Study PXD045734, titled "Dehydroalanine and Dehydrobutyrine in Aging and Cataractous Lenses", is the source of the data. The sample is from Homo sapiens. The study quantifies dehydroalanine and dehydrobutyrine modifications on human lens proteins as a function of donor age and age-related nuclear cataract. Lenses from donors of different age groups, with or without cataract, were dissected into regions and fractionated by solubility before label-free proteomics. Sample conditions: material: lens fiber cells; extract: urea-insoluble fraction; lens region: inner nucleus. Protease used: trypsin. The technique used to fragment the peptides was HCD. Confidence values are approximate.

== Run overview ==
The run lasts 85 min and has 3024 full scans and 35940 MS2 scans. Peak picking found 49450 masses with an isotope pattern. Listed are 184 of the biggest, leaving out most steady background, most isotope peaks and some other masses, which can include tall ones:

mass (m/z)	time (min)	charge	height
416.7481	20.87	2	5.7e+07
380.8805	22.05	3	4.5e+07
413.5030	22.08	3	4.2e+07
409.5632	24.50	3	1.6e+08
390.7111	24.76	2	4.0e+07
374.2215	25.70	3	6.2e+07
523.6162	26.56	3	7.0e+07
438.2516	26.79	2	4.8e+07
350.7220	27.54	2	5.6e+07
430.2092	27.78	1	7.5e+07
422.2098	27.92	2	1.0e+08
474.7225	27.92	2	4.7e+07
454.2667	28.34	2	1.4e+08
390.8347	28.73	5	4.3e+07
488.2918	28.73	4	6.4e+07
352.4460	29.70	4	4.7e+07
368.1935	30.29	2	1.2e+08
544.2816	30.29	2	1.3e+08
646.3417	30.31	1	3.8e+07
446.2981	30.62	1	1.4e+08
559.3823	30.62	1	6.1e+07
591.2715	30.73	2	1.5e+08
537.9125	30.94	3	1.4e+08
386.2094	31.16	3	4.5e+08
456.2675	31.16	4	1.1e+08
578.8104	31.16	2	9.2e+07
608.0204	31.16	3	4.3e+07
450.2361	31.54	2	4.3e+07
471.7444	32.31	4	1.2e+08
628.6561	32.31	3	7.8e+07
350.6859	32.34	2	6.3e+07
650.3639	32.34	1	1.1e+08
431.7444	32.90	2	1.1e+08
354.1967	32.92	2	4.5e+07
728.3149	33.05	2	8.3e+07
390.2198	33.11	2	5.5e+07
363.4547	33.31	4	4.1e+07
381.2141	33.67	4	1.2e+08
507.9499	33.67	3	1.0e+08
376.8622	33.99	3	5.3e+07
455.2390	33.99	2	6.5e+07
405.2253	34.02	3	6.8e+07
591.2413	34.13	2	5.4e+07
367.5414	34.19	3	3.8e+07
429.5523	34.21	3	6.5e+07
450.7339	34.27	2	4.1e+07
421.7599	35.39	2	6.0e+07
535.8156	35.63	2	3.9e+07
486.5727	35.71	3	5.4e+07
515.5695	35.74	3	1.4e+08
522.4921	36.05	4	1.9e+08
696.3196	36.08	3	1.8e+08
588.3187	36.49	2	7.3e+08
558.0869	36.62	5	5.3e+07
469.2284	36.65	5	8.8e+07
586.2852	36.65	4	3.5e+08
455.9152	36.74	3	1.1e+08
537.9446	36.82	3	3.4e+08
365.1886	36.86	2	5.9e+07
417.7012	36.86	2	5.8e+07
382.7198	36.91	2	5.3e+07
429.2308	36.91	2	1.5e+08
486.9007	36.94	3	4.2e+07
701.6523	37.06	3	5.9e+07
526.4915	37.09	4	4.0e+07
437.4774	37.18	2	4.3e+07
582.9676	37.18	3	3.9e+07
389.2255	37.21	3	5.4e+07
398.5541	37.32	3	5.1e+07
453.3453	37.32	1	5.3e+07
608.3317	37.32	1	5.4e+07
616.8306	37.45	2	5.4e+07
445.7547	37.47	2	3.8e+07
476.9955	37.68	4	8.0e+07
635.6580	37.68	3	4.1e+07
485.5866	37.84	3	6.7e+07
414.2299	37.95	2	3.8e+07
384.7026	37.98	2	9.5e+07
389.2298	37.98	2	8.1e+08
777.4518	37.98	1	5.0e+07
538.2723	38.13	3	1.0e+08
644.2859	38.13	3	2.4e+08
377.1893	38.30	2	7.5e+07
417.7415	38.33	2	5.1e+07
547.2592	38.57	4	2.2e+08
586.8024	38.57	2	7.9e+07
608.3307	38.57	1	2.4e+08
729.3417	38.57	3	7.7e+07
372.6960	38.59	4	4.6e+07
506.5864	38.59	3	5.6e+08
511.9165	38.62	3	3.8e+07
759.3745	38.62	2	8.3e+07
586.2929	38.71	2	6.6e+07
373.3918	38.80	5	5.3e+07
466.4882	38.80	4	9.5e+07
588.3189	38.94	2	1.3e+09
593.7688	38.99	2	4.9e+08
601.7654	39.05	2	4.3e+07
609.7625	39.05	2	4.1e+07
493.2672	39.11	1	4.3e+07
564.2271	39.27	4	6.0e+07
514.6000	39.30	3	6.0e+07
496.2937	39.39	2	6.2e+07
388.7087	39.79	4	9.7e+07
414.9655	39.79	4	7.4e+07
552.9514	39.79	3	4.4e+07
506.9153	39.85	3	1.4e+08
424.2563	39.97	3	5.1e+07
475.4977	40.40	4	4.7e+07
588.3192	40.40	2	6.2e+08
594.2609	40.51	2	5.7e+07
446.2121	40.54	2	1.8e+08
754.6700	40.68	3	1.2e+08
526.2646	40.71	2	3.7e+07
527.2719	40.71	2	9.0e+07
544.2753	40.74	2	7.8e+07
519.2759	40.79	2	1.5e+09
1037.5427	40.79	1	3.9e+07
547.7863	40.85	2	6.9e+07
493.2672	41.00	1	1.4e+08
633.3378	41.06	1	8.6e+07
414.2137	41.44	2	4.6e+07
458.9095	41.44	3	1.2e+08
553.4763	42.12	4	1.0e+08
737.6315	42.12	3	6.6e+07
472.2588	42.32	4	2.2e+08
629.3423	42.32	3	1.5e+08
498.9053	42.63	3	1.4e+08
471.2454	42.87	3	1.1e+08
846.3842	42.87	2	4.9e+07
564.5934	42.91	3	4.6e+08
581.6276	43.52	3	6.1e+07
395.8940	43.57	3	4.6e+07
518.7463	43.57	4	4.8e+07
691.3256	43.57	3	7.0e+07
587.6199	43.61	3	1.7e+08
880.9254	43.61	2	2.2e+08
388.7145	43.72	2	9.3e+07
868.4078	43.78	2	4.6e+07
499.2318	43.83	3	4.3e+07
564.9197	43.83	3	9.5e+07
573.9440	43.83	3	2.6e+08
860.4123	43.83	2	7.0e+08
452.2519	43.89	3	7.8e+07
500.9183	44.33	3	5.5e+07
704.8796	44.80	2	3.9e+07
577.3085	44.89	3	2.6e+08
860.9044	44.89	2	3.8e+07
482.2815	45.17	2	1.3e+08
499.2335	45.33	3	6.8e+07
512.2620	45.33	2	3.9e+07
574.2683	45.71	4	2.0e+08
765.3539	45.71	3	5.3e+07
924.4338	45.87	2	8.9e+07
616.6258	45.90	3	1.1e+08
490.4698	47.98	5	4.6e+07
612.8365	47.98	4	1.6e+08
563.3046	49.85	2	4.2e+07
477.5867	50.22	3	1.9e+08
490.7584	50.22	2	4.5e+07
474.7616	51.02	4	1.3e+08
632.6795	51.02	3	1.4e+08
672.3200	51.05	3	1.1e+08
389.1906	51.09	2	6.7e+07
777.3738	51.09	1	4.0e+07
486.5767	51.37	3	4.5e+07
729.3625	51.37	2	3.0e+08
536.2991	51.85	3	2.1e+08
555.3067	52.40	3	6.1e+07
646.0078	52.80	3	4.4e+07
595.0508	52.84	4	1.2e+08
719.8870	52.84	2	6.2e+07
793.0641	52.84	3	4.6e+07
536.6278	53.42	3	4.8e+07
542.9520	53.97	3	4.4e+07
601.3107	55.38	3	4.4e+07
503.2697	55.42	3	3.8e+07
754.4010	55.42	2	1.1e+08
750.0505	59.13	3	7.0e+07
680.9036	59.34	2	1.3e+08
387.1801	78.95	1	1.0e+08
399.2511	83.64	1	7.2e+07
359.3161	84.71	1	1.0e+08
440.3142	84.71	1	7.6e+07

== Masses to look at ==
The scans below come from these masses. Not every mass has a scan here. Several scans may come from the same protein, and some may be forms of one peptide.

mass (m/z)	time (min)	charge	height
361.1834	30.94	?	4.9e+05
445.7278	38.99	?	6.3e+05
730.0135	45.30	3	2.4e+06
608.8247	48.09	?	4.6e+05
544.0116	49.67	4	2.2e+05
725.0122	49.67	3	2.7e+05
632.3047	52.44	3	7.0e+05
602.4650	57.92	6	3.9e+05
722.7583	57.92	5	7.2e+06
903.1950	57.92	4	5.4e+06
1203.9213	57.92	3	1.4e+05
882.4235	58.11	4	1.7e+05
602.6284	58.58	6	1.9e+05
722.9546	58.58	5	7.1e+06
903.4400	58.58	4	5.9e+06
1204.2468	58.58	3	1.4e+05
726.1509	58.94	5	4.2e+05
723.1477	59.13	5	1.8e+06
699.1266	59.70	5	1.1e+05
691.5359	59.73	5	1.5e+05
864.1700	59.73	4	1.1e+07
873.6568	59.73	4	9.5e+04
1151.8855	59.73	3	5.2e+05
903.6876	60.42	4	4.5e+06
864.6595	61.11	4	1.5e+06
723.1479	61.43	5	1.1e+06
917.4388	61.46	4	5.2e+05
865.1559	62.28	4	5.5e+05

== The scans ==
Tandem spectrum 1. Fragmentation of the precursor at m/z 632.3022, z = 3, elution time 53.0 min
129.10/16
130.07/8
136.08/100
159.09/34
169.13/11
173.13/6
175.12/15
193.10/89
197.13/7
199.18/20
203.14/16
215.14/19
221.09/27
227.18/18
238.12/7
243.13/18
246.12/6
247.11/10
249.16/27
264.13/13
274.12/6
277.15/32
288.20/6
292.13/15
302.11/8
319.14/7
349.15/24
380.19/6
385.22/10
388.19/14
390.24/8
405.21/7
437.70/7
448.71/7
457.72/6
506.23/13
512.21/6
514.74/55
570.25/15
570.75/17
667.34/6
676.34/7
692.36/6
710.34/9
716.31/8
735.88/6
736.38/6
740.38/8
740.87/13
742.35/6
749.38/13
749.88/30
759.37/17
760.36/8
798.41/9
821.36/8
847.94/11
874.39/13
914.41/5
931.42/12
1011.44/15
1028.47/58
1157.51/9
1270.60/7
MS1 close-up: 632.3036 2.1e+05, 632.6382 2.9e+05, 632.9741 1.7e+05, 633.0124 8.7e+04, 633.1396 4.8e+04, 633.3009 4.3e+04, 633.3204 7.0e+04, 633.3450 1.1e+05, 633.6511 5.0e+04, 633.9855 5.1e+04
Explained peaks: 319.14 y2, 759.37 y5, 380.19 y5^2, 874.39 y6, 437.70 y6^2, 931.42 y7, 1028.47 y8, 514.74 y8^2, 1157.51 y9, 1270.60 y10, 221.09 b2, 349.15 b3, 512.21 b4, 302.11 y2-NH3, 742.35 y5-NH3, 1011.44 y8-NH3, 506.23 y8-NH3^2, 570.25 y9-H2O^2, 193.10 a2, 199.18 int. LL-CO, 215.14 int. LE-CO, 227.18 int. LL, 243.13 int. LE, 249.16 int. YL-CO, 264.13 int. YQ-CO, 277.15 int. YL, 292.13 int. YQ, 390.24 int. YLL, 405.21 int. QYL, 710.34 int. PGDFRH, 136.08 immonium Y, 159.09 immonium W, 570.75 y9-H2O^2+i
Possible identities:
  GYQYLLEPGDFRHWN	very high, 99%
Source protein: Beta-crystallin B1 (CRYBB1, P53674)

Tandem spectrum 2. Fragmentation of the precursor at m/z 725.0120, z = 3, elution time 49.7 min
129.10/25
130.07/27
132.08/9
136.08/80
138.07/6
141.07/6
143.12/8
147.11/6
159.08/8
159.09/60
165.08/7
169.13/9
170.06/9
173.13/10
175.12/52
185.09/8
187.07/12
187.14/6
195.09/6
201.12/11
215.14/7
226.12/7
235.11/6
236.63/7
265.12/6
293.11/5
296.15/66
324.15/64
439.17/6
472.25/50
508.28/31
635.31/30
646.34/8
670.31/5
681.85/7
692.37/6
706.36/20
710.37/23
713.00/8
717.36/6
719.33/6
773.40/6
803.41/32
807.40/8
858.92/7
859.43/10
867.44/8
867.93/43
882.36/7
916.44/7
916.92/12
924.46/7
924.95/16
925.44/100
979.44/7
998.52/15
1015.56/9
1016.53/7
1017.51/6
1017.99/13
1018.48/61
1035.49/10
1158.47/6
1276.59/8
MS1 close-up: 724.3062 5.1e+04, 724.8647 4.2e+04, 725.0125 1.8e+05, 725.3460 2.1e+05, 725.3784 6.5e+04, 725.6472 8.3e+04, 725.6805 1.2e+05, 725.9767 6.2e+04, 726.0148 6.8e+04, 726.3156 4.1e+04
Explained peaks: 175.12 y1, 1015.56 y8, 508.28 y8^2, 646.34 y10^2, 681.85 y11^2, 710.37 y12^2, 803.41 y13^2, 867.93 y14^2, 925.44 y15^2, 1018.48 y16^2, 324.15 b2, 439.17 b3, 882.36 b7, 1158.47 b9, 773.40 y6-NH3, 998.52 y8-NH3, 858.92 y14-H2O^2, 916.44 y15-H2O^2, 916.92 y15-NH3^2, 296.15 a2, 719.33 p-NH3^3, 173.13 int. SL-CO, 201.12 int. SL, 226.12 int. PQ, 159.09 immonium W
Possible identities:
  HWN(deam)EWGAFQ(deam)PQMQSLRR	very high, 99%
Source protein: Beta-crystallin B1 (CRYBB1, P53674)

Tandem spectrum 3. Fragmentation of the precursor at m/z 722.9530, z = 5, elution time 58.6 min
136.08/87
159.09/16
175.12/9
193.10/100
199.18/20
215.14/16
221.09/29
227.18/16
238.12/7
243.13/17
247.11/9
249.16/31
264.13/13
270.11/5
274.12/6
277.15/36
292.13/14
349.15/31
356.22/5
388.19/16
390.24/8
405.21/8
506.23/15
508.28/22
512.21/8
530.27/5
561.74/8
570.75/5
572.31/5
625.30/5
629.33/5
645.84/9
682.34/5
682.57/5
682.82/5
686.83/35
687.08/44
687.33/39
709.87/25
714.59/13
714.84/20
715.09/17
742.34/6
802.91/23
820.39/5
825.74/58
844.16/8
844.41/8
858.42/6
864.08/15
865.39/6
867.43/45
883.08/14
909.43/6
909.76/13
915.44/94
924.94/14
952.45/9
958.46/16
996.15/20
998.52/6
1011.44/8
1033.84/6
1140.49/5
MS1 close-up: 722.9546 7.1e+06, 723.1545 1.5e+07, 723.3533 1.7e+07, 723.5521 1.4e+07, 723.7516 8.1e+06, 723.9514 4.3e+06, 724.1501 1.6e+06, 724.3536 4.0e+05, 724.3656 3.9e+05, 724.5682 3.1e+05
Compared with scan 1, the neutral mass is about 1715.84 Da heavier. Shared peaks include that scan's b2, b3 and b4.
Explained peaks: 175.12 y1, 508.28 y8^2, 572.31 y9^2, 645.84 y10^2, 709.87 y12^2, 802.91 y13^2, 924.94 y15^2, 825.74 y19^3, 864.08 y20^3, 883.08 y21^3, 915.44 y22^3, 958.46 y23^3, 996.15 y24^3, 1033.84 y25^3, 221.09 b2, 349.15 b3, 512.21 b4, 625.30 b5, 867.43 b7, 998.52 y8-NH3, 193.10 a2, 199.18 int. LL-CO, 215.14 int. LE-CO, 227.18 int. LL, 243.13 int. LE, 249.16 int. YL-CO, 264.13 int. YQ-CO, 270.11 int. PGD, 277.15 int. YL, 292.13 int. YQ, 356.22 int. LLE, 390.24 int. YLL, 405.21 int. QYL, 136.08 immonium Y, 159.09 immonium W
Possible identities:
  GYQYLLEPGDFRHWN(deam)EWGAFQPQMQSLRR	moderate, 75%
  GYQYLLEPGDFRHWNEWGAFQPQMQSLRR selected as M+1	very low, 20%
Source protein: Beta-crystallin B1 (CRYBB1, P53674)

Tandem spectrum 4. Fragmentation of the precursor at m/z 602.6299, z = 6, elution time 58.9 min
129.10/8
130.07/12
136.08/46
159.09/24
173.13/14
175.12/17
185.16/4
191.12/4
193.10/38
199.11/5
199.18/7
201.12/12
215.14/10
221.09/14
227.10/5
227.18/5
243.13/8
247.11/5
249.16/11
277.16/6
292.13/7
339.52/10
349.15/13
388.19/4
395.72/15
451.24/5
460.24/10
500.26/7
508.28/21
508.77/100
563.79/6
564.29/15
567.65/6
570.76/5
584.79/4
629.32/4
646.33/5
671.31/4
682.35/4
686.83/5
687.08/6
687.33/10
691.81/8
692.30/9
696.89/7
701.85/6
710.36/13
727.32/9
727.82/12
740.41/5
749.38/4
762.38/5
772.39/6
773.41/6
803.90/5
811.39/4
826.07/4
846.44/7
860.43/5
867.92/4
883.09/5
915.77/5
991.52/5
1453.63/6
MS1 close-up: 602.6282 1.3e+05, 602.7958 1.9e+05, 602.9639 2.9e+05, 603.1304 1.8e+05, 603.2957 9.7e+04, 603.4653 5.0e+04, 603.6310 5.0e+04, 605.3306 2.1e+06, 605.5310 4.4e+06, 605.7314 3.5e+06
Relative to scan 2, this peptide measures about 1437.72 Da heavier. The peaks in common include scan 2's y1, y10^2, y12^2 and y14^2.
Explained peaks: 175.12 y1, 395.72 y6^2, 460.24 y7^2, 508.77 y8^2, 339.52 y8^3, 646.33 y10^2, 710.36 y12^2, 867.92 y14^2, 883.09 y21^3, 221.09 b2, 349.15 b3, 773.41 y6-NH3, 451.24 y7-H2O^2, 500.26 y8-NH3^2, 563.79 y9-H2O^2, 564.29 y9-NH3^2, 701.85 y12-NH3^2, 193.10 a2, 173.13 int. SL-CO, 199.11 int. EP-CO, 199.18 int. LL-CO, 201.12 int. SL, 215.14 int. LE-CO, 227.10 int. EP, 227.18 int. LL, 243.13 int. LE, 249.16 int. YL-CO, 277.16 int. YL, 292.13 int. YQ, 136.08 immonium Y, 159.09 immonium W
Possible identities:
  GYQYLLEPGDFRHWNEWGAFQPQ(deam)MQSLRR	moderate, 70%
  GYQYLLEPGDFRHWNEWGAFQ(deam)PQMQSLRR	very low, 10%
  something else	very low, 20%
Source protein: Beta-crystallin B1 (CRYBB1, P53674)

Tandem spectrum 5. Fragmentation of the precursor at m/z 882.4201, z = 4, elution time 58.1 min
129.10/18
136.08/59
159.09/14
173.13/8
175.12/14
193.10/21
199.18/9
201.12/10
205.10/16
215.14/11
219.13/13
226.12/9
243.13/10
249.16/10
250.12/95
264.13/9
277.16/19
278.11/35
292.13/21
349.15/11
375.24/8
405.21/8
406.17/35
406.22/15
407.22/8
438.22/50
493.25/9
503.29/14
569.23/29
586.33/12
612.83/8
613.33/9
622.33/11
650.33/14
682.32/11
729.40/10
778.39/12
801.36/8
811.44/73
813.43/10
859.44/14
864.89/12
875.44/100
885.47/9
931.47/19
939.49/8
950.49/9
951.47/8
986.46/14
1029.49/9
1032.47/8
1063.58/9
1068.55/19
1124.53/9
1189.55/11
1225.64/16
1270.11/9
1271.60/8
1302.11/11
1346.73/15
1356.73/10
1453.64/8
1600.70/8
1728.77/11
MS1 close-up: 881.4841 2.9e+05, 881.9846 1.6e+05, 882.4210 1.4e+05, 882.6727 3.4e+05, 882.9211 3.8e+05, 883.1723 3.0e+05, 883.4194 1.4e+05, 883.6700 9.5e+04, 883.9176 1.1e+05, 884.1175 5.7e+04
Explained peaks: 175.12 y1, 375.24 y3, 503.29 y4, 650.33 y5, 778.39 y6, 875.44 y7, 438.22 y7^2, 1302.11 y21^2, 278.11 b2, 406.17 b3, 569.23 b4, 682.32 b5, 586.33 y5-CH4SO, 811.44 y7-CH4SO, 406.22 y7-CH4SO^2, 493.25 y8-H2O^2, 1270.11 y21-CH4SO^2, 250.12 a2, 173.13 int. SL-CO, 201.12 int. SL, 215.14 int. LE-CO, 226.12 int. QP, 243.13 int. LE, 249.16 int. YL-CO, 264.13 int. YQ-CO, 277.16 int. YL, 292.13 int. YQ, 405.21 int. QYL, 136.08 immonium Y, 159.09 immonium W
Possible identities:
  (cam)-GYQYLLEPGDFRHWNEWGAFQPQM(ox)QSLR	low, 40%
  something else	low, 60%
Source protein: Beta-crystallin B1 (CRYBB1, P53674), if the peptide is right

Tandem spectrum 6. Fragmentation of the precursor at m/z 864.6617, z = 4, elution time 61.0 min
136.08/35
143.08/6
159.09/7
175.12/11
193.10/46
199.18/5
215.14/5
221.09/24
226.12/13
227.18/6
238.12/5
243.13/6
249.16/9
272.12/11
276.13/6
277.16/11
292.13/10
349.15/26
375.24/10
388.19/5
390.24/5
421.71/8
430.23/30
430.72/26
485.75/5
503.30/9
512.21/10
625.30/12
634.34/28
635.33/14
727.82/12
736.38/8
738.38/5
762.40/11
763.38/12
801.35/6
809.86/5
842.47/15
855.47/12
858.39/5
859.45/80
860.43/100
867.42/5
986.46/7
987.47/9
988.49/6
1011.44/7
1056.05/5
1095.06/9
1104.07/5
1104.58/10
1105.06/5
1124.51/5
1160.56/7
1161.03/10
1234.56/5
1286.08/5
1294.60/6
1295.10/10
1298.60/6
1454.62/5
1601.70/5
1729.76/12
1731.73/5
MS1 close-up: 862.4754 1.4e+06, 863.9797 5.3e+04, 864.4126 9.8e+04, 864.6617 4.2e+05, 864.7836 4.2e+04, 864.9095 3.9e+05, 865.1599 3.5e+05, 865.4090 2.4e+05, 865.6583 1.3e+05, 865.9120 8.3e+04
Explained peaks: 175.12 y1, 375.24 y3, 503.30 y4, 634.34 y5, 762.40 y6, 859.45 y7, 430.23 y7^2, 1294.60 y21^2, 221.09 b2, 349.15 b3, 512.21 b4, 625.30 b5, 738.38 b6, 867.42 b7, 1161.03 b19^2, 1234.56 b20^2, 1298.60 b21^2, 421.71 y7-NH3^2, 485.75 y8-NH3^2, 1286.08 y21-NH3^2, 193.10 a2, 199.18 int. LL-CO, 215.14 int. LE-CO, 226.12 int. QP, 227.18 int. LL, 243.13 int. LE, 249.16 int. YL-CO, 276.13 int. FQ, 277.16 int. YL, 292.13 int. YQ, 390.24 int. YLL, 136.08 immonium Y, 159.09 immonium W, 1295.10 y21^2+i
Possible identities:
  GYQYLLEPGDFRHWN(deam)EWGAFQPQMQSLR selected as M+1	low, 55%
  GYQYLLEPGDFRHWN(deam)EWGAFQPQ(deam)MQSLR	very low, 20%
  GYQYLLEPGDFRHWN(deam)EWGAFQ(deam)PQMQSLR	very low, 5%
  something else	very low, 20%
Source protein: Beta-crystallin B1 (CRYBB1, P53674)

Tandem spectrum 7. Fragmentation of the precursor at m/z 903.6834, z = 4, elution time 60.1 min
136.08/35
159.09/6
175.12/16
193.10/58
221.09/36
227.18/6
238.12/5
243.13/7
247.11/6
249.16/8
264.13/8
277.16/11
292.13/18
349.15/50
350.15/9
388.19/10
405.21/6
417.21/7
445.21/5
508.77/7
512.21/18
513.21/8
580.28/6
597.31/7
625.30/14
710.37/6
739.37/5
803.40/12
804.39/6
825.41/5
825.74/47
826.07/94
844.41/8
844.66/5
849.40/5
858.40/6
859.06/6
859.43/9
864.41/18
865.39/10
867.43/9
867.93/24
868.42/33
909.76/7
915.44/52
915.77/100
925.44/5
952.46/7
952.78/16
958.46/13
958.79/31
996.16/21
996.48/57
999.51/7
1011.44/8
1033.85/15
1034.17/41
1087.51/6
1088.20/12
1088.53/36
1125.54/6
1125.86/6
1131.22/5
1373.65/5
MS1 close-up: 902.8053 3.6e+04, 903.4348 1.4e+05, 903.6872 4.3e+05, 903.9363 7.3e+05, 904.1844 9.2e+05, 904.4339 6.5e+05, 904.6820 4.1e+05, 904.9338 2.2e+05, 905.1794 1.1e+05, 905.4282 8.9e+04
Explained peaks: 175.12 y1, 508.77 y8^2, 710.37 y12^2, 803.40 y13^2, 867.93 y14^2, 925.44 y15^2, 826.07 y19^3, 864.41 y20^3, 915.77 y22^3, 958.79 y23^3, 996.48 y24^3, 1034.17 y25^3, 1088.53 y26^3, 1131.22 y27^3, 221.09 b2, 349.15 b3, 512.21 b4, 625.30 b5, 867.43 b7, 999.51 y8-NH3, 859.43 y14-NH3^2, 849.40 b7-H2O, 193.10 a2, 597.31 a5, 227.18 int. LL, 243.13 int. LE, 249.16 int. YL-CO, 264.13 int. YQ-CO, 277.16 int. YL, 292.13 int. YQ, 405.21 int. QYL, 136.08 immonium Y, 159.09 immonium W, 868.42 y14^2+i
Possible identities:
  GYQYLLEPGDFRHWN(deam)EWGAFQPQMQ(deam)SLRR	low, 50%
  GYQYLLEPGDFRHWN(deam)EWGAFQPQ(deam)MQSLRR	low, 45%
Source protein: Beta-crystallin B1 (CRYBB1, P53674)

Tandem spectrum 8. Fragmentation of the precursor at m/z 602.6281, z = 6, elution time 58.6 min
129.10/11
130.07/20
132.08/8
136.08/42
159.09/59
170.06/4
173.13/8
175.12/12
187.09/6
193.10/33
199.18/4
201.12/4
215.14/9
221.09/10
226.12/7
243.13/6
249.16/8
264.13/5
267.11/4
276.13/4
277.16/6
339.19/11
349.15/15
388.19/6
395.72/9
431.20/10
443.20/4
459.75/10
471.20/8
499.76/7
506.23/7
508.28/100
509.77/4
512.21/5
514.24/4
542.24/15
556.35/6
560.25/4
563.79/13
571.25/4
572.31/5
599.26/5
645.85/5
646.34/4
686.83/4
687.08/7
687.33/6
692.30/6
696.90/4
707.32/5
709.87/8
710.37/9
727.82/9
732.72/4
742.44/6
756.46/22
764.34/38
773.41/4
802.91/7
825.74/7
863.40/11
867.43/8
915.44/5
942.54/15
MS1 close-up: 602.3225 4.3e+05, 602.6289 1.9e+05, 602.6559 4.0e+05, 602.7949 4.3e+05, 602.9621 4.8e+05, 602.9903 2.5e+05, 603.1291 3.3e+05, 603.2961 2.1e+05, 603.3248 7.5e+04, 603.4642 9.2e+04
Explained peaks: 175.12 y1, 395.72 y6^2, 459.75 y7^2, 508.28 y8^2, 339.19 y8^3, 572.31 y9^2, 645.85 y10^2, 709.87 y12^2, 802.91 y13^2, 221.09 b2, 349.15 b3, 512.21 b4, 867.43 b7, 773.41 y6-NH3, 499.76 y8-NH3^2, 563.79 y9-NH3^2, 193.10 a2, 173.13 int. SL-CO, 201.12 int. SL, 215.14 int. LE-CO, 226.12 int. QP, 243.13 int. LE, 249.16 int. YL-CO, 276.13 int. FQ, 277.16 int. YL, 136.08 immonium Y, 159.09 immonium W, 710.37 y12^2+i
Possible identities:
  GYQYLLEPGDFRHWNEWGAFQPQMQSLRR selected as M+1	low, 60%
  GYQYLLEPGDFRHWN(deam)EWGAFQPQMQSLRR	very low, 20%
  something else	very low, 20%
Source protein: Beta-crystallin B1 (CRYBB1, P53674)

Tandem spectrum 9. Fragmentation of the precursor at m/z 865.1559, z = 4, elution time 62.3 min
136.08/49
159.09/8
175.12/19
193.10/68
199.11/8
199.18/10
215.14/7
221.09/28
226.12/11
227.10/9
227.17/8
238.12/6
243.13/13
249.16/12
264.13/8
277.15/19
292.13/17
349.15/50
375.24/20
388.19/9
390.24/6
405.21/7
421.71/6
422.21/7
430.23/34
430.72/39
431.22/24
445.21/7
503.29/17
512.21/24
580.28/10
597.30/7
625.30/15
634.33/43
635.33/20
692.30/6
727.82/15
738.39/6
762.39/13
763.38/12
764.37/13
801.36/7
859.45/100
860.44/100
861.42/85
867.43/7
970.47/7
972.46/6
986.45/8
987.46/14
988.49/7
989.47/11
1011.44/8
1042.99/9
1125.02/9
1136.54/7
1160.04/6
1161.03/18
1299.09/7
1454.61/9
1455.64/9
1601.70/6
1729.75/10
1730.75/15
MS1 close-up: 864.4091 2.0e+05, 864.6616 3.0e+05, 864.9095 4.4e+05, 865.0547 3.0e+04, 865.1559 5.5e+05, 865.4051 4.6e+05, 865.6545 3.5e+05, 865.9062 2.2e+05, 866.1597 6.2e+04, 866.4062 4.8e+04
Explained peaks: 175.12 y1, 375.24 y3, 503.29 y4, 634.33 y5, 762.39 y6, 859.45 y7, 430.23 y7^2, 221.09 b2, 349.15 b3, 512.21 b4, 625.30 b5, 738.39 b6, 867.43 b7, 421.71 y7-NH3^2, 970.47 y8-NH3, 193.10 a2, 597.30 a5, 199.11 int. EP-CO, 199.18 int. LL-CO, 215.14 int. LE-CO, 226.12 int. QP, 227.10 int. EP, 227.17 int. LL, 243.13 int. LE, 249.16 int. YL-CO, 264.13 int. YQ-CO, 277.15 int. YL, 292.13 int. YQ, 390.24 int. YLL, 405.21 int. QYL, 136.08 immonium Y, 159.09 immonium W, 422.21 y7-NH3^2+i
Possible identities:
  GYQYLLEPGDFRHW(kyn)NEWGAFQPQMQSLR	very low, 15%
  GYQYLLEPGDFRHWNEW(kyn)GAFQPQMQSLR	very low, 15%
  something else	moderate, 70%
Source protein: Beta-crystallin B1 (CRYBB1, P53674), if the peptide is right

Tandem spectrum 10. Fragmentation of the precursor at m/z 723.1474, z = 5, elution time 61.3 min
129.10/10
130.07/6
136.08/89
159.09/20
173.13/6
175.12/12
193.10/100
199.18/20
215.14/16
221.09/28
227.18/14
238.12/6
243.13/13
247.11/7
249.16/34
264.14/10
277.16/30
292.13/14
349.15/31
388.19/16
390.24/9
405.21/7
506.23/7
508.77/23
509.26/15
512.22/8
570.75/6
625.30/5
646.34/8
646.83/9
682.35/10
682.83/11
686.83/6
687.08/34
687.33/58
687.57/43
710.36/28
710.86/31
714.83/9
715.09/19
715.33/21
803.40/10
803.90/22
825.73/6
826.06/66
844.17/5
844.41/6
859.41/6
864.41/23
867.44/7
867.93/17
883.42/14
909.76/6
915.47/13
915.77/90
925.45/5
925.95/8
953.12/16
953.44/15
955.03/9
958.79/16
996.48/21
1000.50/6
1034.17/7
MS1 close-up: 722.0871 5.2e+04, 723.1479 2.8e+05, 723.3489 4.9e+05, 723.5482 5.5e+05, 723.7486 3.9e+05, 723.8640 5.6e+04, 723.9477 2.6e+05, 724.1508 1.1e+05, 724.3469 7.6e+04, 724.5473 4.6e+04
Explained peaks: 175.12 y1, 509.26 y8^2, 646.83 y10^2, 682.35 y11^2, 710.86 y12^2, 803.90 y13^2, 925.45 y15^2, 826.06 y19^3, 864.41 y20^3, 883.42 y21^3, 915.77 y22^3, 958.79 y23^3, 996.48 y24^3, 1034.17 y25^3, 221.09 b2, 349.15 b3, 512.22 b4, 625.30 b5, 867.44 b7, 1000.50 y8-NH3, 859.41 y14-H2O^2, 193.10 a2, 199.18 int. LL-CO, 215.14 int. LE-CO, 227.18 int. LL, 243.13 int. LE, 249.16 int. YL-CO, 264.14 int. YQ-CO, 277.16 int. YL, 292.13 int. YQ, 390.24 int. YLL, 405.21 int. QYL, 136.08 immonium Y, 159.09 immonium W, 925.95 y15^2+i
Possible identities:
  GYQYLLEPGDFRHWNEWGAFQPQ(deam)MQ(deam)SLRR	low, 40%
  GYQYLLEPGDFRHWN(deam)EWGAFQPQ(deam)MQSLRR	very low, 15%
  GYQYLLEPGDFRHWN(deam)EWGAFQPQMQ(deam)SLRR	very low, 15%
  GYQYLLEPGDFRHWNEWGAFQ(deam)PQ(deam)MQSLRR	very low, 5%
  something else	very low, 25%
Source protein: Beta-crystallin B1 (CRYBB1, P53674), if the peptide is right

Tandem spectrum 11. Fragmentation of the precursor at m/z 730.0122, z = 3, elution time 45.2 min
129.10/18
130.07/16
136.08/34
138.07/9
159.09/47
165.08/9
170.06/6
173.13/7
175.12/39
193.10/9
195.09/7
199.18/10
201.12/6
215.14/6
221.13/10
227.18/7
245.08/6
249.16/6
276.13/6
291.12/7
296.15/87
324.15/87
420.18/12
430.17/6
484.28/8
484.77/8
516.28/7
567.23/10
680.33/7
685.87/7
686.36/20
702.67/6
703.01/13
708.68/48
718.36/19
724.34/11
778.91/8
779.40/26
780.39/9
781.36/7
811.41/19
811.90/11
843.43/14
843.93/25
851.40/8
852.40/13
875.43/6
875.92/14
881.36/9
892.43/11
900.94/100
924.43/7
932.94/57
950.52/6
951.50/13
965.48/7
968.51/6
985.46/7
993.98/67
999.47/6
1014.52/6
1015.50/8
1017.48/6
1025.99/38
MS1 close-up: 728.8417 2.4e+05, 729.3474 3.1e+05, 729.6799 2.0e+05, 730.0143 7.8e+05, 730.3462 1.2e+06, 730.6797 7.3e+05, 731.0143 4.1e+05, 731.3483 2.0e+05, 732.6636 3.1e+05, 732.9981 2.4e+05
Relative to scan 2, the neutral mass is about 15.00 Da heavier. Recurring here: that scan's b2 and y1. Shifted by that mass, divided by the ion's charge: scan 2's y15^2 to 932.94, y16^2 to 1025.99.
Explained peaks: 175.12 y1, 516.28 y8^2, 718.36 y12^2, 811.41 y13^2, 875.92 y14^2, 932.94 y15^2, 1025.99 y16^2, 324.15 b2, 567.23 b4, 881.36 b7, 1014.52 y8-NH3, 484.28 y8-CH4SO^2, 686.36 y12-CH4SO^2, 779.40 y13-CH4SO^2, 843.93 y14-CH4SO^2, 900.94 y15-CH4SO^2, 924.43 y15-NH3^2, 993.98 y16-CH4SO^2, 1017.48 y16-NH3^2, 420.18 b3-H2O, 296.15 a2, 708.68 p-CH4SO^3, 724.34 p-NH3^3, 173.13 int. SL-CO, 201.12 int. SL, 276.13 int. GAF, 430.17 int. WNE, 159.09 immonium W
Possible identities:
  HWNEWGAFQ(deam)PQM(ox)QSLRR	low, 55%
  HWNEWGAFQPQ(deam)M(ox)QSLRR	very low, 15%
  HWNEWGAFQPQM(ox)Q(deam)SLRR	very low, 15%
  HWNEWGAFQ(deam)P(ox)QMQSLRR	very low, 5%
Source protein: Beta-crystallin B1 (CRYBB1, P53674)

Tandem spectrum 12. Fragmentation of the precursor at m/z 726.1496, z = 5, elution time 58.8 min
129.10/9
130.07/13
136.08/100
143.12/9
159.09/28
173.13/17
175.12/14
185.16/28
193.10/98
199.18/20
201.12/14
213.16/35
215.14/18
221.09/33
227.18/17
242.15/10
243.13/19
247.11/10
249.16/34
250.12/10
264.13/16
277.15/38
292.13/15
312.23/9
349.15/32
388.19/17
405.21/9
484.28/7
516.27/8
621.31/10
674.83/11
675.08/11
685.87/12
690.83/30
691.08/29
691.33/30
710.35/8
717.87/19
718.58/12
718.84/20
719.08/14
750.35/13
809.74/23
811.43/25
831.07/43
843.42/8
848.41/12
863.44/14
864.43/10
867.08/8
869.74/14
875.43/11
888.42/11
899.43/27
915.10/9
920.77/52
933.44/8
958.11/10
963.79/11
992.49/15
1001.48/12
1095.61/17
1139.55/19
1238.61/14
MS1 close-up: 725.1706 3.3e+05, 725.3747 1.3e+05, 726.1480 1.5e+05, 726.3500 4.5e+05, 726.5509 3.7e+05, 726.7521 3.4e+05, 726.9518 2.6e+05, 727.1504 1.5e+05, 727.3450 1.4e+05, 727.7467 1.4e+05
Explained peaks: 175.12 y1, 516.27 y8^2, 717.87 y12^2, 875.43 y14^2, 831.07 y19^3, 888.42 y21^3, 920.77 y22^3, 1001.48 y24^3, 221.09 b2, 349.15 b3, 484.28 y8-CH4SO^2, 1095.61 y9-CH4SO, 685.87 y12-CH4SO^2, 193.10 a2, 405.21 int. QYL, 136.08 immonium Y, 159.09 immonium W
Possible identities:
  GYQYLLEPGDFRHWN(deam)EWGAFQPQM(ox)QSLRR	low, 55%
  GYQYLLEPGDFRHWNEWGAFQPQM(ox)QSLRR selected as M+1	very low, 20%
  GYQYLLEPGDFRHWN(deam)EWGAFQP(ox)QMQSLRR	very low, 5%
  something else	very low, 20%
Source protein: Beta-crystallin B1 (CRYBB1, P53674), if the peptide is right

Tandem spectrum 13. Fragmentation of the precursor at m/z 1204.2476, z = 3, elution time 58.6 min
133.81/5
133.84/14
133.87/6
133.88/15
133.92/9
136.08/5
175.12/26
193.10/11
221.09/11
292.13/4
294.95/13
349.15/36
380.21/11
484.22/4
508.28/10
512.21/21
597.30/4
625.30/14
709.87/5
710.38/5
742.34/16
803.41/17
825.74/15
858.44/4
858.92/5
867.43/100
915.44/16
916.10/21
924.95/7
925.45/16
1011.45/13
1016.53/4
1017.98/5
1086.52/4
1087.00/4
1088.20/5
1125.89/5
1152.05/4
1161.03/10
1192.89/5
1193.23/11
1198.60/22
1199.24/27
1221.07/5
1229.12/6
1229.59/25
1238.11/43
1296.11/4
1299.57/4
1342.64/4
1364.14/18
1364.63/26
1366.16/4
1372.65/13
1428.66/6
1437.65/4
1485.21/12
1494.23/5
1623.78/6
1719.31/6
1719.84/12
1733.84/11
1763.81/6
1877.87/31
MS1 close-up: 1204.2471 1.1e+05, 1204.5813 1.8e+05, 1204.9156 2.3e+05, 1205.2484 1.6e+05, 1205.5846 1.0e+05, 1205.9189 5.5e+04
Relative to scan 1, this peptide measures about 1715.84 Da heavier. The peaks in common include scan 1's b2, b3 and b4. Moved by the same mass, divided by the ion's charge: that scan's y5^2 to 1238.11 (y19^2 here), y8^2 to 1372.65 (y22^2 here).
Explained peaks: 175.12 y1, 508.28 y8^2, 709.87 y12^2, 1733.84 y14, 924.95 y15^2, 1017.98 y16^2, 1086.52 y17^2, 1238.11 y19^2, 1372.65 y22^2, 1088.20 y26^3, 221.09 b2, 349.15 b3, 512.21 b4, 625.30 b5, 867.43 b7, 1877.87 b15, 1161.03 b19^2, 858.44 y14-H2O^2, 858.92 y14-NH3^2, 1229.59 y19-NH3^2, 1364.14 y22-NH3^2, 1428.66 y23-NH3^2, 1485.21 y24-NH3^2, 193.10 a2, 484.22 a4, 597.30 a5, 292.13 int. YQ, 136.08 immonium Y
Possible identities:
  GYQYLLEPGDFRHWN(deam)EWGAFQPQMQSLRR	high, 90%
Source protein: Beta-crystallin B1 (CRYBB1, P53674)

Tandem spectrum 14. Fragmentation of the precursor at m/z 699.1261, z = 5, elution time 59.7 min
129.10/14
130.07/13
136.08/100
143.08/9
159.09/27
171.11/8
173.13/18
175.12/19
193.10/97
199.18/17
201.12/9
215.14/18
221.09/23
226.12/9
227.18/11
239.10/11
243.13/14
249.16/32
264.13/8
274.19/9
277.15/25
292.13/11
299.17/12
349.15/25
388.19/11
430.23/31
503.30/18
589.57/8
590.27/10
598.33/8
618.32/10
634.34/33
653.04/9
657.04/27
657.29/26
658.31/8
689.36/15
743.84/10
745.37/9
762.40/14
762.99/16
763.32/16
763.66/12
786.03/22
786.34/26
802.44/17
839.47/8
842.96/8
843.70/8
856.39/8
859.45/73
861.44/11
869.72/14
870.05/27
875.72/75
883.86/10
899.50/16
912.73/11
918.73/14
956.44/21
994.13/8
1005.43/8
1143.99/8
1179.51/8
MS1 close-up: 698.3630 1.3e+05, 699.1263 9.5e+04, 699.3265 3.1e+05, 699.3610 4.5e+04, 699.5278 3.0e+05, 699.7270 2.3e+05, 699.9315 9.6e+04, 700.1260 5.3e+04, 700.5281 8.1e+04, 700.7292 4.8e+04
Relative to scan 13, this peptide measures about 119.13 Da lighter. Recurring here: scan 13's b2, b3 and y1.
Explained peaks: 175.12 y1, 503.30 y4, 634.34 y5, 762.40 y6, 859.45 y7, 430.23 y7^2, 786.03 y18^3, 875.72 y21^3, 918.73 y22^3, 956.44 y23^3, 994.13 y24^3, 221.09 b2, 349.15 b3, 1143.99 b18^2, 762.99 b18^3, 1179.51 b19^2, 745.37 y6-NH3, 856.39 y14-H2O^2, 193.10 a2, 173.13 int. SL-CO, 199.18 int. LL-CO, 201.12 int. SL, 215.14 int. LE-CO, 226.12 int. QP, 227.18 int. LL, 243.13 int. LE, 249.16 int. YL-CO, 264.13 int. YQ-CO, 277.15 int. YL, 292.13 int. YQ, 136.08 immonium Y, 159.09 immonium W
Possible identities:
  GYQYLLEPGDFRHWNEWGAFQPQMQSLR + a potassium ion in place of a proton (+37.956 Da) (site open)	high, 90%
Source protein: Beta-crystallin B1 (CRYBB1, P53674)

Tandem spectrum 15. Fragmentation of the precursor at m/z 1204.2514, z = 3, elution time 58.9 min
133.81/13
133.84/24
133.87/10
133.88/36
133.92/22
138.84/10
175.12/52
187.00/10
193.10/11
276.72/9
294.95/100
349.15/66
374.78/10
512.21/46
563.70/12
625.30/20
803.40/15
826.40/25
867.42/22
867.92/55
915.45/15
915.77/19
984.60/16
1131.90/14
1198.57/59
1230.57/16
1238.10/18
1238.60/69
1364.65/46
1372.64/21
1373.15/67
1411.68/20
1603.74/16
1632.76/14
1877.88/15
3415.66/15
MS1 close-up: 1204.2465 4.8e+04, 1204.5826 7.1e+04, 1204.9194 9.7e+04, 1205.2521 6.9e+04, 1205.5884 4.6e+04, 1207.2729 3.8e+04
Explained peaks: 175.12 y1, 803.40 y13^2, 867.92 y14^2, 1238.10 y19^2, 1372.64 y22^2, 349.15 b3, 512.21 b4, 625.30 b5, 867.42 b7, 193.10 a2, 1198.57 p-NH3^3, 1373.15 y22^2+i
Possible identities:
  GYQYLLEPGDFRHWNEWGAFQPQ(deam)MQSLRR	very low, 30%
  GYQYLLEPGDFRHWNEWGAFQPQMQ(deam)SLRR	very low, 25%
  GYQYLLEPGDFRHWNEWGAFQ(deam)PQMQSLRR	very low, 25%
  something else	very low, 20%
Source protein: Beta-crystallin B1 (CRYBB1, P53674), if the peptide is right

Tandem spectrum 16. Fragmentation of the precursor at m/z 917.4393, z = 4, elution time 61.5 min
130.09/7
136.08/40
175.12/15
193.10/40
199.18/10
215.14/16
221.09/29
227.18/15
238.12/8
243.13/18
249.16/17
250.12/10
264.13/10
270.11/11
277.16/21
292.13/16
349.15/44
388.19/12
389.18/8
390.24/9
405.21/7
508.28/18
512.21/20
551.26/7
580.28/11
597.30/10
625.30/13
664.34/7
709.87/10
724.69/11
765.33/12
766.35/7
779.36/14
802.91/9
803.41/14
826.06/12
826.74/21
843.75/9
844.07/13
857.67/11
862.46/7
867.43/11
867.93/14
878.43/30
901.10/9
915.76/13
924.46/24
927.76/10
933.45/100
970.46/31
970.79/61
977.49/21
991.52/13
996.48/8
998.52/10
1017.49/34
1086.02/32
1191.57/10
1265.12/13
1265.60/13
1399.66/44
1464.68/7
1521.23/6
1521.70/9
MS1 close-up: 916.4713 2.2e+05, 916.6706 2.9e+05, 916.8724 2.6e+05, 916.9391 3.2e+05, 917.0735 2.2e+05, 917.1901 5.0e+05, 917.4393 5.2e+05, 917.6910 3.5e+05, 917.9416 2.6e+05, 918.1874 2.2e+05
Explained peaks: nothing assigned
Possible identities: unidentified

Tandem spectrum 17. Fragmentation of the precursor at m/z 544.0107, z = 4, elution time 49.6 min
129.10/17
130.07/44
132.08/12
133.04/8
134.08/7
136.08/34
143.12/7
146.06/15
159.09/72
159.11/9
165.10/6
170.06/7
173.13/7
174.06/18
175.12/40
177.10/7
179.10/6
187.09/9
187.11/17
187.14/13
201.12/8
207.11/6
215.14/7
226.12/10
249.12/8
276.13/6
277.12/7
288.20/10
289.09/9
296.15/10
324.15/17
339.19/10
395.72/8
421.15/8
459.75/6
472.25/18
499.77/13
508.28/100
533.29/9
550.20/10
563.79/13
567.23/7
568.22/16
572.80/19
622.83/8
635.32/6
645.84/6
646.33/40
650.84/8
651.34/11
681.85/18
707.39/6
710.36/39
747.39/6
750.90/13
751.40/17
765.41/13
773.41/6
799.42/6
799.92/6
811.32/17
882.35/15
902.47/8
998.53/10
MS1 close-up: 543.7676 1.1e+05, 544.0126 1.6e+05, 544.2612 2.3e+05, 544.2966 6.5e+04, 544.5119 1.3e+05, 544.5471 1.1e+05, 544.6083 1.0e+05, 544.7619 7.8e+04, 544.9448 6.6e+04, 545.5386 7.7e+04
Same neutral mass as scan 2, at another charge and at about the same time. The peaks in common include scan 2's b2, b7, y1, y8^2, y10^2, y11^2 and y12^2.
Explained peaks: 175.12 y1, 395.72 y6^2, 459.75 y7^2, 508.28 y8^2, 339.19 y8^3, 572.80 y9^2, 646.33 y10^2, 681.85 y11^2, 710.36 y12^2, 324.15 b2, 568.22 b4, 811.32 b6, 882.35 b7, 773.41 y6-NH3, 998.53 y8-NH3, 499.77 y8-NH3^2, 563.79 y9-H2O^2, 550.20 b4-H2O, 296.15 a2, 173.13 int. SL-CO, 201.12 int. SL, 226.12 int. PQ, 249.12 int. FQ(deam)-CO, 276.13 int. GAF, 277.12 int. FQ(deam), 159.09 immonium W
Possible identities:
  HWN(deam)EWGAFQ(deam)PQMQSLRR	high, 95%
Source protein: Beta-crystallin B1 (CRYBB1, P53674)

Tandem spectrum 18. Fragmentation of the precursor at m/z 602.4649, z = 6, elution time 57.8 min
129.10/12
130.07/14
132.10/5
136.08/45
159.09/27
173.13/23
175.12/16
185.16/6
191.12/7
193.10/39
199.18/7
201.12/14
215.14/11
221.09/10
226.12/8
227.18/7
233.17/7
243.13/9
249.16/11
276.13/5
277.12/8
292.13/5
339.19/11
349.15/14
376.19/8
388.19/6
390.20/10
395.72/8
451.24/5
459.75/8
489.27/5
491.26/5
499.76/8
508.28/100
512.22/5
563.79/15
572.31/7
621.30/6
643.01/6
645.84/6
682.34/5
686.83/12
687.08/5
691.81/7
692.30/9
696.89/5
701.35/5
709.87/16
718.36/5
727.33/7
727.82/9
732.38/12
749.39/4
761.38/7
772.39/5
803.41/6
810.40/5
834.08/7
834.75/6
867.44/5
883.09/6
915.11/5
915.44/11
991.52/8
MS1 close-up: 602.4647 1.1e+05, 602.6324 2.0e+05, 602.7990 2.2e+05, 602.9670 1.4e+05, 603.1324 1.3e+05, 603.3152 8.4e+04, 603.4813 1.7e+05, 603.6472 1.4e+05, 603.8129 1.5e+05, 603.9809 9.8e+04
Against scan 13, this peptide measures about 0.98 Da lighter. The peaks in common include scan 13's b2, b3, b4, y1, y8^2 and y12^2.
Explained peaks: 175.12 y1, 395.72 y6^2, 459.75 y7^2, 508.28 y8^2, 339.19 y8^3, 572.31 y9^2, 645.84 y10^2, 709.87 y12^2, 915.11 y22^3, 221.09 b2, 349.15 b3, 512.22 b4, 451.24 y7-NH3^2, 499.76 y8-NH3^2, 563.79 y9-NH3^2, 701.35 y12-NH3^2, 915.44 y15-H2O^2, 193.10 a2, 173.13 int. SL-CO, 199.18 int. LL-CO, 201.12 int. SL, 215.14 int. LE-CO, 226.12 int. QP, 227.18 int. LL, 243.13 int. LE, 276.13 int. FQ, 292.13 int. YQ, 136.08 immonium Y, 159.09 immonium W
Possible identities:
  GYQYLLEPGDFRHWNEWGAFQPQMQSLRR	high, 90%
Source protein: Beta-crystallin B1 (CRYBB1, P53674)

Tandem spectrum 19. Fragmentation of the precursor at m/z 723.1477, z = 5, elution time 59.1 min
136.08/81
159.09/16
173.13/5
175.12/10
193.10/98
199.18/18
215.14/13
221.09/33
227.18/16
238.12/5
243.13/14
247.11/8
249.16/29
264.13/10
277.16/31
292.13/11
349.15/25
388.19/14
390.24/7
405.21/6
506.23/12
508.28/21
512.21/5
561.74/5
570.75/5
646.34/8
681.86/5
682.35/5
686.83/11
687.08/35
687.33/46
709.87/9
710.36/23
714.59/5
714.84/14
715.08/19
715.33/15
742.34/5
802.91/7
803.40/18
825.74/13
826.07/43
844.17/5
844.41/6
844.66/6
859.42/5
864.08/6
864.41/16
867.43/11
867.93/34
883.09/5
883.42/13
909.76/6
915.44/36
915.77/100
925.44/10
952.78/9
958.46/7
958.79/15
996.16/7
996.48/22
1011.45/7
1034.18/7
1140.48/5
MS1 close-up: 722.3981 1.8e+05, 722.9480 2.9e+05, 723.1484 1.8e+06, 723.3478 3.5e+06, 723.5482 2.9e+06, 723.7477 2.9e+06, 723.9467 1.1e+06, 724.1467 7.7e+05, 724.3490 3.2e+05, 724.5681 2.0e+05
Compared with scan 13, this peptide measures about 0.98 Da heavier. The peaks in common include that scan's b2, b3, b4, b7, y1 and y8^2. Shifted by that mass, divided by the ion's charge: that scan's y12^2 to 710.36, y15^2 to 925.44.
Explained peaks: 175.12 y1, 508.28 y8^2, 646.34 y10^2, 681.86 y11^2, 710.36 y12^2, 803.40 y13^2, 867.93 y14^2, 925.44 y15^2, 826.07 y19^3, 864.41 y20^3, 883.42 y21^3, 915.77 y22^3, 958.79 y23^3, 996.48 y24^3, 1034.18 y25^3, 221.09 b2, 349.15 b3, 512.21 b4, 867.43 b7, 859.42 y14-NH3^2, 193.10 a2, 199.18 int. LL-CO, 215.14 int. LE-CO, 227.18 int. LL, 243.13 int. LE, 249.16 int. YL-CO, 264.13 int. YQ-CO, 277.16 int. YL, 292.13 int. YQ, 390.24 int. YLL, 405.21 int. QYL, 136.08 immonium Y, 159.09 immonium W
Possible identities:
  GYQYLLEPGDFRHWN(deam)EWGAFQ(deam)PQMQSLRR	high, 85%
  something else	very low, 15%
Source protein: Beta-crystallin B1 (CRYBB1, P53674)

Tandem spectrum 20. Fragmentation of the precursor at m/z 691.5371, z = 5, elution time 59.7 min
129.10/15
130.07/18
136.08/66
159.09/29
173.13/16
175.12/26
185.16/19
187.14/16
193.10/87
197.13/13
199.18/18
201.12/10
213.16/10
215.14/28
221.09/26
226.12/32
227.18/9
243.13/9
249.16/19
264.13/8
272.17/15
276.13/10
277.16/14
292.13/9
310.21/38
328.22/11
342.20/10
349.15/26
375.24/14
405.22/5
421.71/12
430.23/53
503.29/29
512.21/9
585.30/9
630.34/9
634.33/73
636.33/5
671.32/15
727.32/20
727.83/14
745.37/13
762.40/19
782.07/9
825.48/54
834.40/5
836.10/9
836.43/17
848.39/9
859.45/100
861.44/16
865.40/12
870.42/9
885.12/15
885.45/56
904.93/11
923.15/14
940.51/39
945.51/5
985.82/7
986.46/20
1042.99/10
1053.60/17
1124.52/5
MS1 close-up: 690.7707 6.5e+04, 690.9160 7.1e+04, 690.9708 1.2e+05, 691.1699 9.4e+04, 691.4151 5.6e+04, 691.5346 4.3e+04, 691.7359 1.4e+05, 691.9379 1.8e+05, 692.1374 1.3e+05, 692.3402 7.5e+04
Compared with scan 14, the neutral mass is about 37.94 Da lighter. The peaks in common include scan 14's b2, b3, y1, y4, y5, y6, y7 and y7^2.
Explained peaks: 175.12 y1, 375.24 y3, 503.29 y4, 634.33 y5, 762.40 y6, 859.45 y7, 430.23 y7^2, 221.09 b2, 349.15 b3, 512.21 b4, 745.37 y6-NH3, 421.71 y7-NH3^2, 193.10 a2, 173.13 int. SL-CO, 199.18 int. LL-CO, 201.12 int. SL, 215.14 int. LE-CO, 226.12 int. QP, 227.18 int. LL, 243.13 int. LE, 249.16 int. YL-CO, 264.13 int. YQ-CO, 276.13 int. FQ, 277.16 int. YL, 292.13 int. YQ, 405.22 int. QYL, 136.08 immonium Y, 159.09 immonium W
Possible identities:
  GYQYLLEPGDFRHWNEWGAFQPQMQSLR	high, 90%
Source protein: Beta-crystallin B1 (CRYBB1, P53674)

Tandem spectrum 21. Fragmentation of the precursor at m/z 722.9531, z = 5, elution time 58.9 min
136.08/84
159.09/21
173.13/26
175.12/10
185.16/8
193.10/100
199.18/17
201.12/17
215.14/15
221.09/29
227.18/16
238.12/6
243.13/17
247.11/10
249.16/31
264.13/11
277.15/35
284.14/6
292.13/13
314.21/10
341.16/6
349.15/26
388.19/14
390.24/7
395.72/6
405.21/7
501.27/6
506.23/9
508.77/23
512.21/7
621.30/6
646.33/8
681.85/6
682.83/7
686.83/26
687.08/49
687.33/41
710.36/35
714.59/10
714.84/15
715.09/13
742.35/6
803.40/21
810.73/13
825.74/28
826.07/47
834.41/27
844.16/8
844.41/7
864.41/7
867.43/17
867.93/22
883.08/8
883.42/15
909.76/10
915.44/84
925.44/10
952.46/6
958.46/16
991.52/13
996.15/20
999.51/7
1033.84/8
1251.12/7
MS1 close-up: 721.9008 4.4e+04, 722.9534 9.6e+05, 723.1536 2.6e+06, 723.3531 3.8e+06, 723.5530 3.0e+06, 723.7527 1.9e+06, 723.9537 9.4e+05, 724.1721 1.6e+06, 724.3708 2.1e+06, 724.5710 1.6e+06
The same neutral mass as scan 13, in a different charge state and at about the same time. A modification may sit on another residue here, which would move the fragments between the two sites. Recurring here: that scan's b2, b3, b4, b7 and y1.
Explained peaks: 175.12 y1, 395.72 y6^2, 508.77 y8^2, 646.33 y10^2, 681.85 y11^2, 710.36 y12^2, 803.40 y13^2, 867.93 y14^2, 825.74 y19^3, 883.08 y21^3, 915.44 y22^3, 958.46 y23^3, 996.15 y24^3, 1033.84 y25^3, 221.09 b2, 349.15 b3, 512.21 b4, 867.43 b7, 999.51 y8-NH3, 193.10 a2, 173.13 int. SL-CO, 199.18 int. LL-CO, 201.12 int. SL, 215.14 int. LE-CO, 227.18 int. LL, 243.13 int. LE, 249.16 int. YL-CO, 264.13 int. YQ-CO, 277.15 int. YL, 292.13 int. YQ, 390.24 int. YLL, 405.21 int. QYL, 136.08 immonium Y, 159.09 immonium W, 826.07 y19^3+i, 883.42 y21^3+i
Possible identities:
  GYQYLLEPGDFRHWNEWGAFQPQ(deam)MQSLRR	moderate, 80%
  GYQYLLEPGDFRHWNEWGAFQPQMQ(deam)SLRR	very low, 15%
Source protein: Beta-crystallin B1 (CRYBB1, P53674)

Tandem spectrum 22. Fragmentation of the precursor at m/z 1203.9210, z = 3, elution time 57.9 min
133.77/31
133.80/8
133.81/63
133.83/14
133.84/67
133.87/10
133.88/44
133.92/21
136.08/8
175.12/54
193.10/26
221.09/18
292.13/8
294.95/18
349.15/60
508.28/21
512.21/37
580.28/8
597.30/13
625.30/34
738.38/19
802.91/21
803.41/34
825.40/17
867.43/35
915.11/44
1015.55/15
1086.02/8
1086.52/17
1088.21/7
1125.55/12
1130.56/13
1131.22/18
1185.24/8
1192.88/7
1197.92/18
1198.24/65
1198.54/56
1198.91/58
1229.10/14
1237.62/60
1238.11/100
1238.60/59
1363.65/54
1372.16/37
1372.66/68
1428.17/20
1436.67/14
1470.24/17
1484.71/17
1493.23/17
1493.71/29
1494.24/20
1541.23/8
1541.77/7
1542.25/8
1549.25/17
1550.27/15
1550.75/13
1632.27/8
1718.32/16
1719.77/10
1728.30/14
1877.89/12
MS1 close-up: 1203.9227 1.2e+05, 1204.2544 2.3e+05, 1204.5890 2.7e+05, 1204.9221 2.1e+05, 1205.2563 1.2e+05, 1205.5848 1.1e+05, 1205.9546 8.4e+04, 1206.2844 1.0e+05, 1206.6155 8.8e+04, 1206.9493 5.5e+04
Same neutral mass as scan 18, in a different charge state and at about the same time. The peaks in common include scan 18's b2, b3, b4, y1 and y8^2.
Explained peaks: 175.12 y1, 1015.55 y8, 508.28 y8^2, 802.91 y13^2, 1086.02 y17^2, 1237.62 y19^2, 1372.16 y22^2, 1436.67 y23^2, 1493.23 y24^2, 221.09 b2, 349.15 b3, 512.21 b4, 625.30 b5, 738.38 b6, 867.43 b7, 1718.32 b28^2, 1229.10 y19-NH3^2, 1363.65 y22-NH3^2, 1428.17 y23-NH3^2, 1484.71 y24-NH3^2, 193.10 a2, 597.30 a5, 1197.92 p-H2O^3, 1198.24 p-NH3^3, 292.13 int. YQ, 136.08 immonium Y, 803.41 y13^2+i, 1086.52 y17^2+i, 1238.11 y19^2+i, 1372.66 y22^2+i
Possible identities:
  GYQYLLEPGDFRHWNEWGAFQPQMQSLRR	high, 90%
Source protein: Beta-crystallin B1 (CRYBB1, P53674)

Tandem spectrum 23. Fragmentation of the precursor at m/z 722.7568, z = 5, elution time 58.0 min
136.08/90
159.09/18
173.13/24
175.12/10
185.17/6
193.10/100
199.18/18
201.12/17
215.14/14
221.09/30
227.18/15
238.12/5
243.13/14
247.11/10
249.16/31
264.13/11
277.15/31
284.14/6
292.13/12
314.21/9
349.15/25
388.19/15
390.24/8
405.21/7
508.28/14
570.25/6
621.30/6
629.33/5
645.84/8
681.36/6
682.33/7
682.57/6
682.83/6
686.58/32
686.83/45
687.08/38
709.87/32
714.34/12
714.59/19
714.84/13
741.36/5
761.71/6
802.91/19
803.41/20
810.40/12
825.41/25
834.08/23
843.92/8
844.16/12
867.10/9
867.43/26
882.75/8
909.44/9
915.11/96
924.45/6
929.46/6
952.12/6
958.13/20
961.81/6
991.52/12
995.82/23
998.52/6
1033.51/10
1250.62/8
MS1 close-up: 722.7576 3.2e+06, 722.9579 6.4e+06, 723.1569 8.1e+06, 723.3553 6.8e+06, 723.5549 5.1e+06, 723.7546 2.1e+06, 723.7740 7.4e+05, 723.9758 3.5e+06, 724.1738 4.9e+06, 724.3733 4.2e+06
The same neutral mass as scan 18, in a different charge state and at about the same time. The peaks in common include scan 18's b2, b3, y1, y8^2, y10^2, y12^2 and y22^3.
Explained peaks: 175.12 y1, 508.28 y8^2, 645.84 y10^2, 681.36 y11^2, 709.87 y12^2, 802.91 y13^2, 924.45 y15^2, 825.41 y19^3, 882.75 y21^3, 915.11 y22^3, 958.13 y23^3, 995.82 y24^3, 1033.51 y25^3, 221.09 b2, 349.15 b3, 998.52 y8-NH3, 193.10 a2, 173.13 int. SL-CO, 199.18 int. LL-CO, 201.12 int. SL, 215.14 int. LE-CO, 227.18 int. LL, 243.13 int. LE, 249.16 int. YL-CO, 264.13 int. YQ-CO, 277.15 int. YL, 292.13 int. YQ, 390.24 int. YLL, 405.21 int. QYL, 136.08 immonium Y, 159.09 immonium W, 803.41 y13^2+i
Possible identities:
  GYQYLLEPGDFRHWNEWGAFQPQMQSLRR	very high, 99%
Source protein: Beta-crystallin B1 (CRYBB1, P53674)

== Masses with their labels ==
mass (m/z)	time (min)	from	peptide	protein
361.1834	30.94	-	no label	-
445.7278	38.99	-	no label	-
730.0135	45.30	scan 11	HWNEWGAFQ(deam)PQM(ox)QSLRR (site uncertain)	CRYBB1
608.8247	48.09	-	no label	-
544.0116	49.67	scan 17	HWN(deam)EWGAFQ(deam)PQMQSLRR	CRYBB1
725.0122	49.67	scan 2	HWN(deam)EWGAFQ(deam)PQMQSLRR	CRYBB1
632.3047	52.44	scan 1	GYQYLLEPGDFRHWN	CRYBB1
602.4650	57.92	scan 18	GYQYLLEPGDFRHWNEWGAFQPQMQSLRR	CRYBB1
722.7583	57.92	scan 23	GYQYLLEPGDFRHWNEWGAFQPQMQSLRR	CRYBB1
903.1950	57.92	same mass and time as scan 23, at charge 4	GYQYLLEPGDFRHWNEWGAFQPQMQSLRR	CRYBB1
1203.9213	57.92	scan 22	GYQYLLEPGDFRHWNEWGAFQPQMQSLRR	CRYBB1
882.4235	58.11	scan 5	(cam)-GYQYLLEPGDFRHWNEWGAFQPQM(ox)QSLR (only a guess)	CRYBB1, if the peptide is right
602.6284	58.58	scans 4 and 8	GYQYLLEPGDFRHWNEWGAFQPQ(deam)MQSLRR (site uncertain)	CRYBB1
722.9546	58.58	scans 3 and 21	GYQYLLEPGDFRHWNEWGAFQPQ(deam)MQSLRR (site uncertain)	CRYBB1
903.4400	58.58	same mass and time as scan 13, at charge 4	GYQYLLEPGDFRHWN(deam)EWGAFQPQMQSLRR	CRYBB1
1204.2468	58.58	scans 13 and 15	GYQYLLEPGDFRHWN(deam)EWGAFQPQMQSLRR	CRYBB1
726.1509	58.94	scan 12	GYQYLLEPGDFRHWN(deam)EWGAFQPQM(ox)QSLRR (uncertain)	CRYBB1, if the peptide is right
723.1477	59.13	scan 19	GYQYLLEPGDFRHWN(deam)EWGAFQ(deam)PQMQSLRR	CRYBB1
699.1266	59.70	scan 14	GYQYLLEPGDFRHWNEWGAFQPQMQSLR and a potassium ion in place of a proton (+37.956 Da), position not fixed by the fragments	CRYBB1
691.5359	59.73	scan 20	GYQYLLEPGDFRHWNEWGAFQPQMQSLR	CRYBB1
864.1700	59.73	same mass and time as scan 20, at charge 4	GYQYLLEPGDFRHWNEWGAFQPQMQSLR	CRYBB1
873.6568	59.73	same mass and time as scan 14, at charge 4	GYQYLLEPGDFRHWNEWGAFQPQMQSLR, carrying a potassium ion in place of a proton (+37.956 Da) at an undetermined site	CRYBB1
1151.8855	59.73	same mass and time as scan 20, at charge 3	GYQYLLEPGDFRHWNEWGAFQPQMQSLR	CRYBB1
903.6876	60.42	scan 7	GYQYLLEPGDFRHWN(deam)EWGAFQPQMQ(deam)SLRR (site uncertain)	CRYBB1
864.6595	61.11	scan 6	GYQYLLEPGDFRHWN(deam)EWGAFQPQMQSLR selected as M+1 (modification uncertain)	CRYBB1
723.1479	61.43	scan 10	GYQYLLEPGDFRHWNEWGAFQPQ(deam)MQ(deam)SLRR (only a guess)	CRYBB1, if the peptide is right
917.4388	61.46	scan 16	no label	-
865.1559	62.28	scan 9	GYQYLLEPGDFRHW(kyn)NEWGAFQPQMQSLR (only a guess)	CRYBB1, if the peptide is right

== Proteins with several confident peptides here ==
- Scans 1, 2, 3, 4, 6, 7, 8, 11, 13, 14, 17, 18, 19, 20, 21, 22 and 23: 4 peptides of Beta-crystallin B1 (CRYBB1, P53674). These scans cover residues 203-231 of its 252 residues. Scans 5, 9, 10, 12 and 15 may belong here too.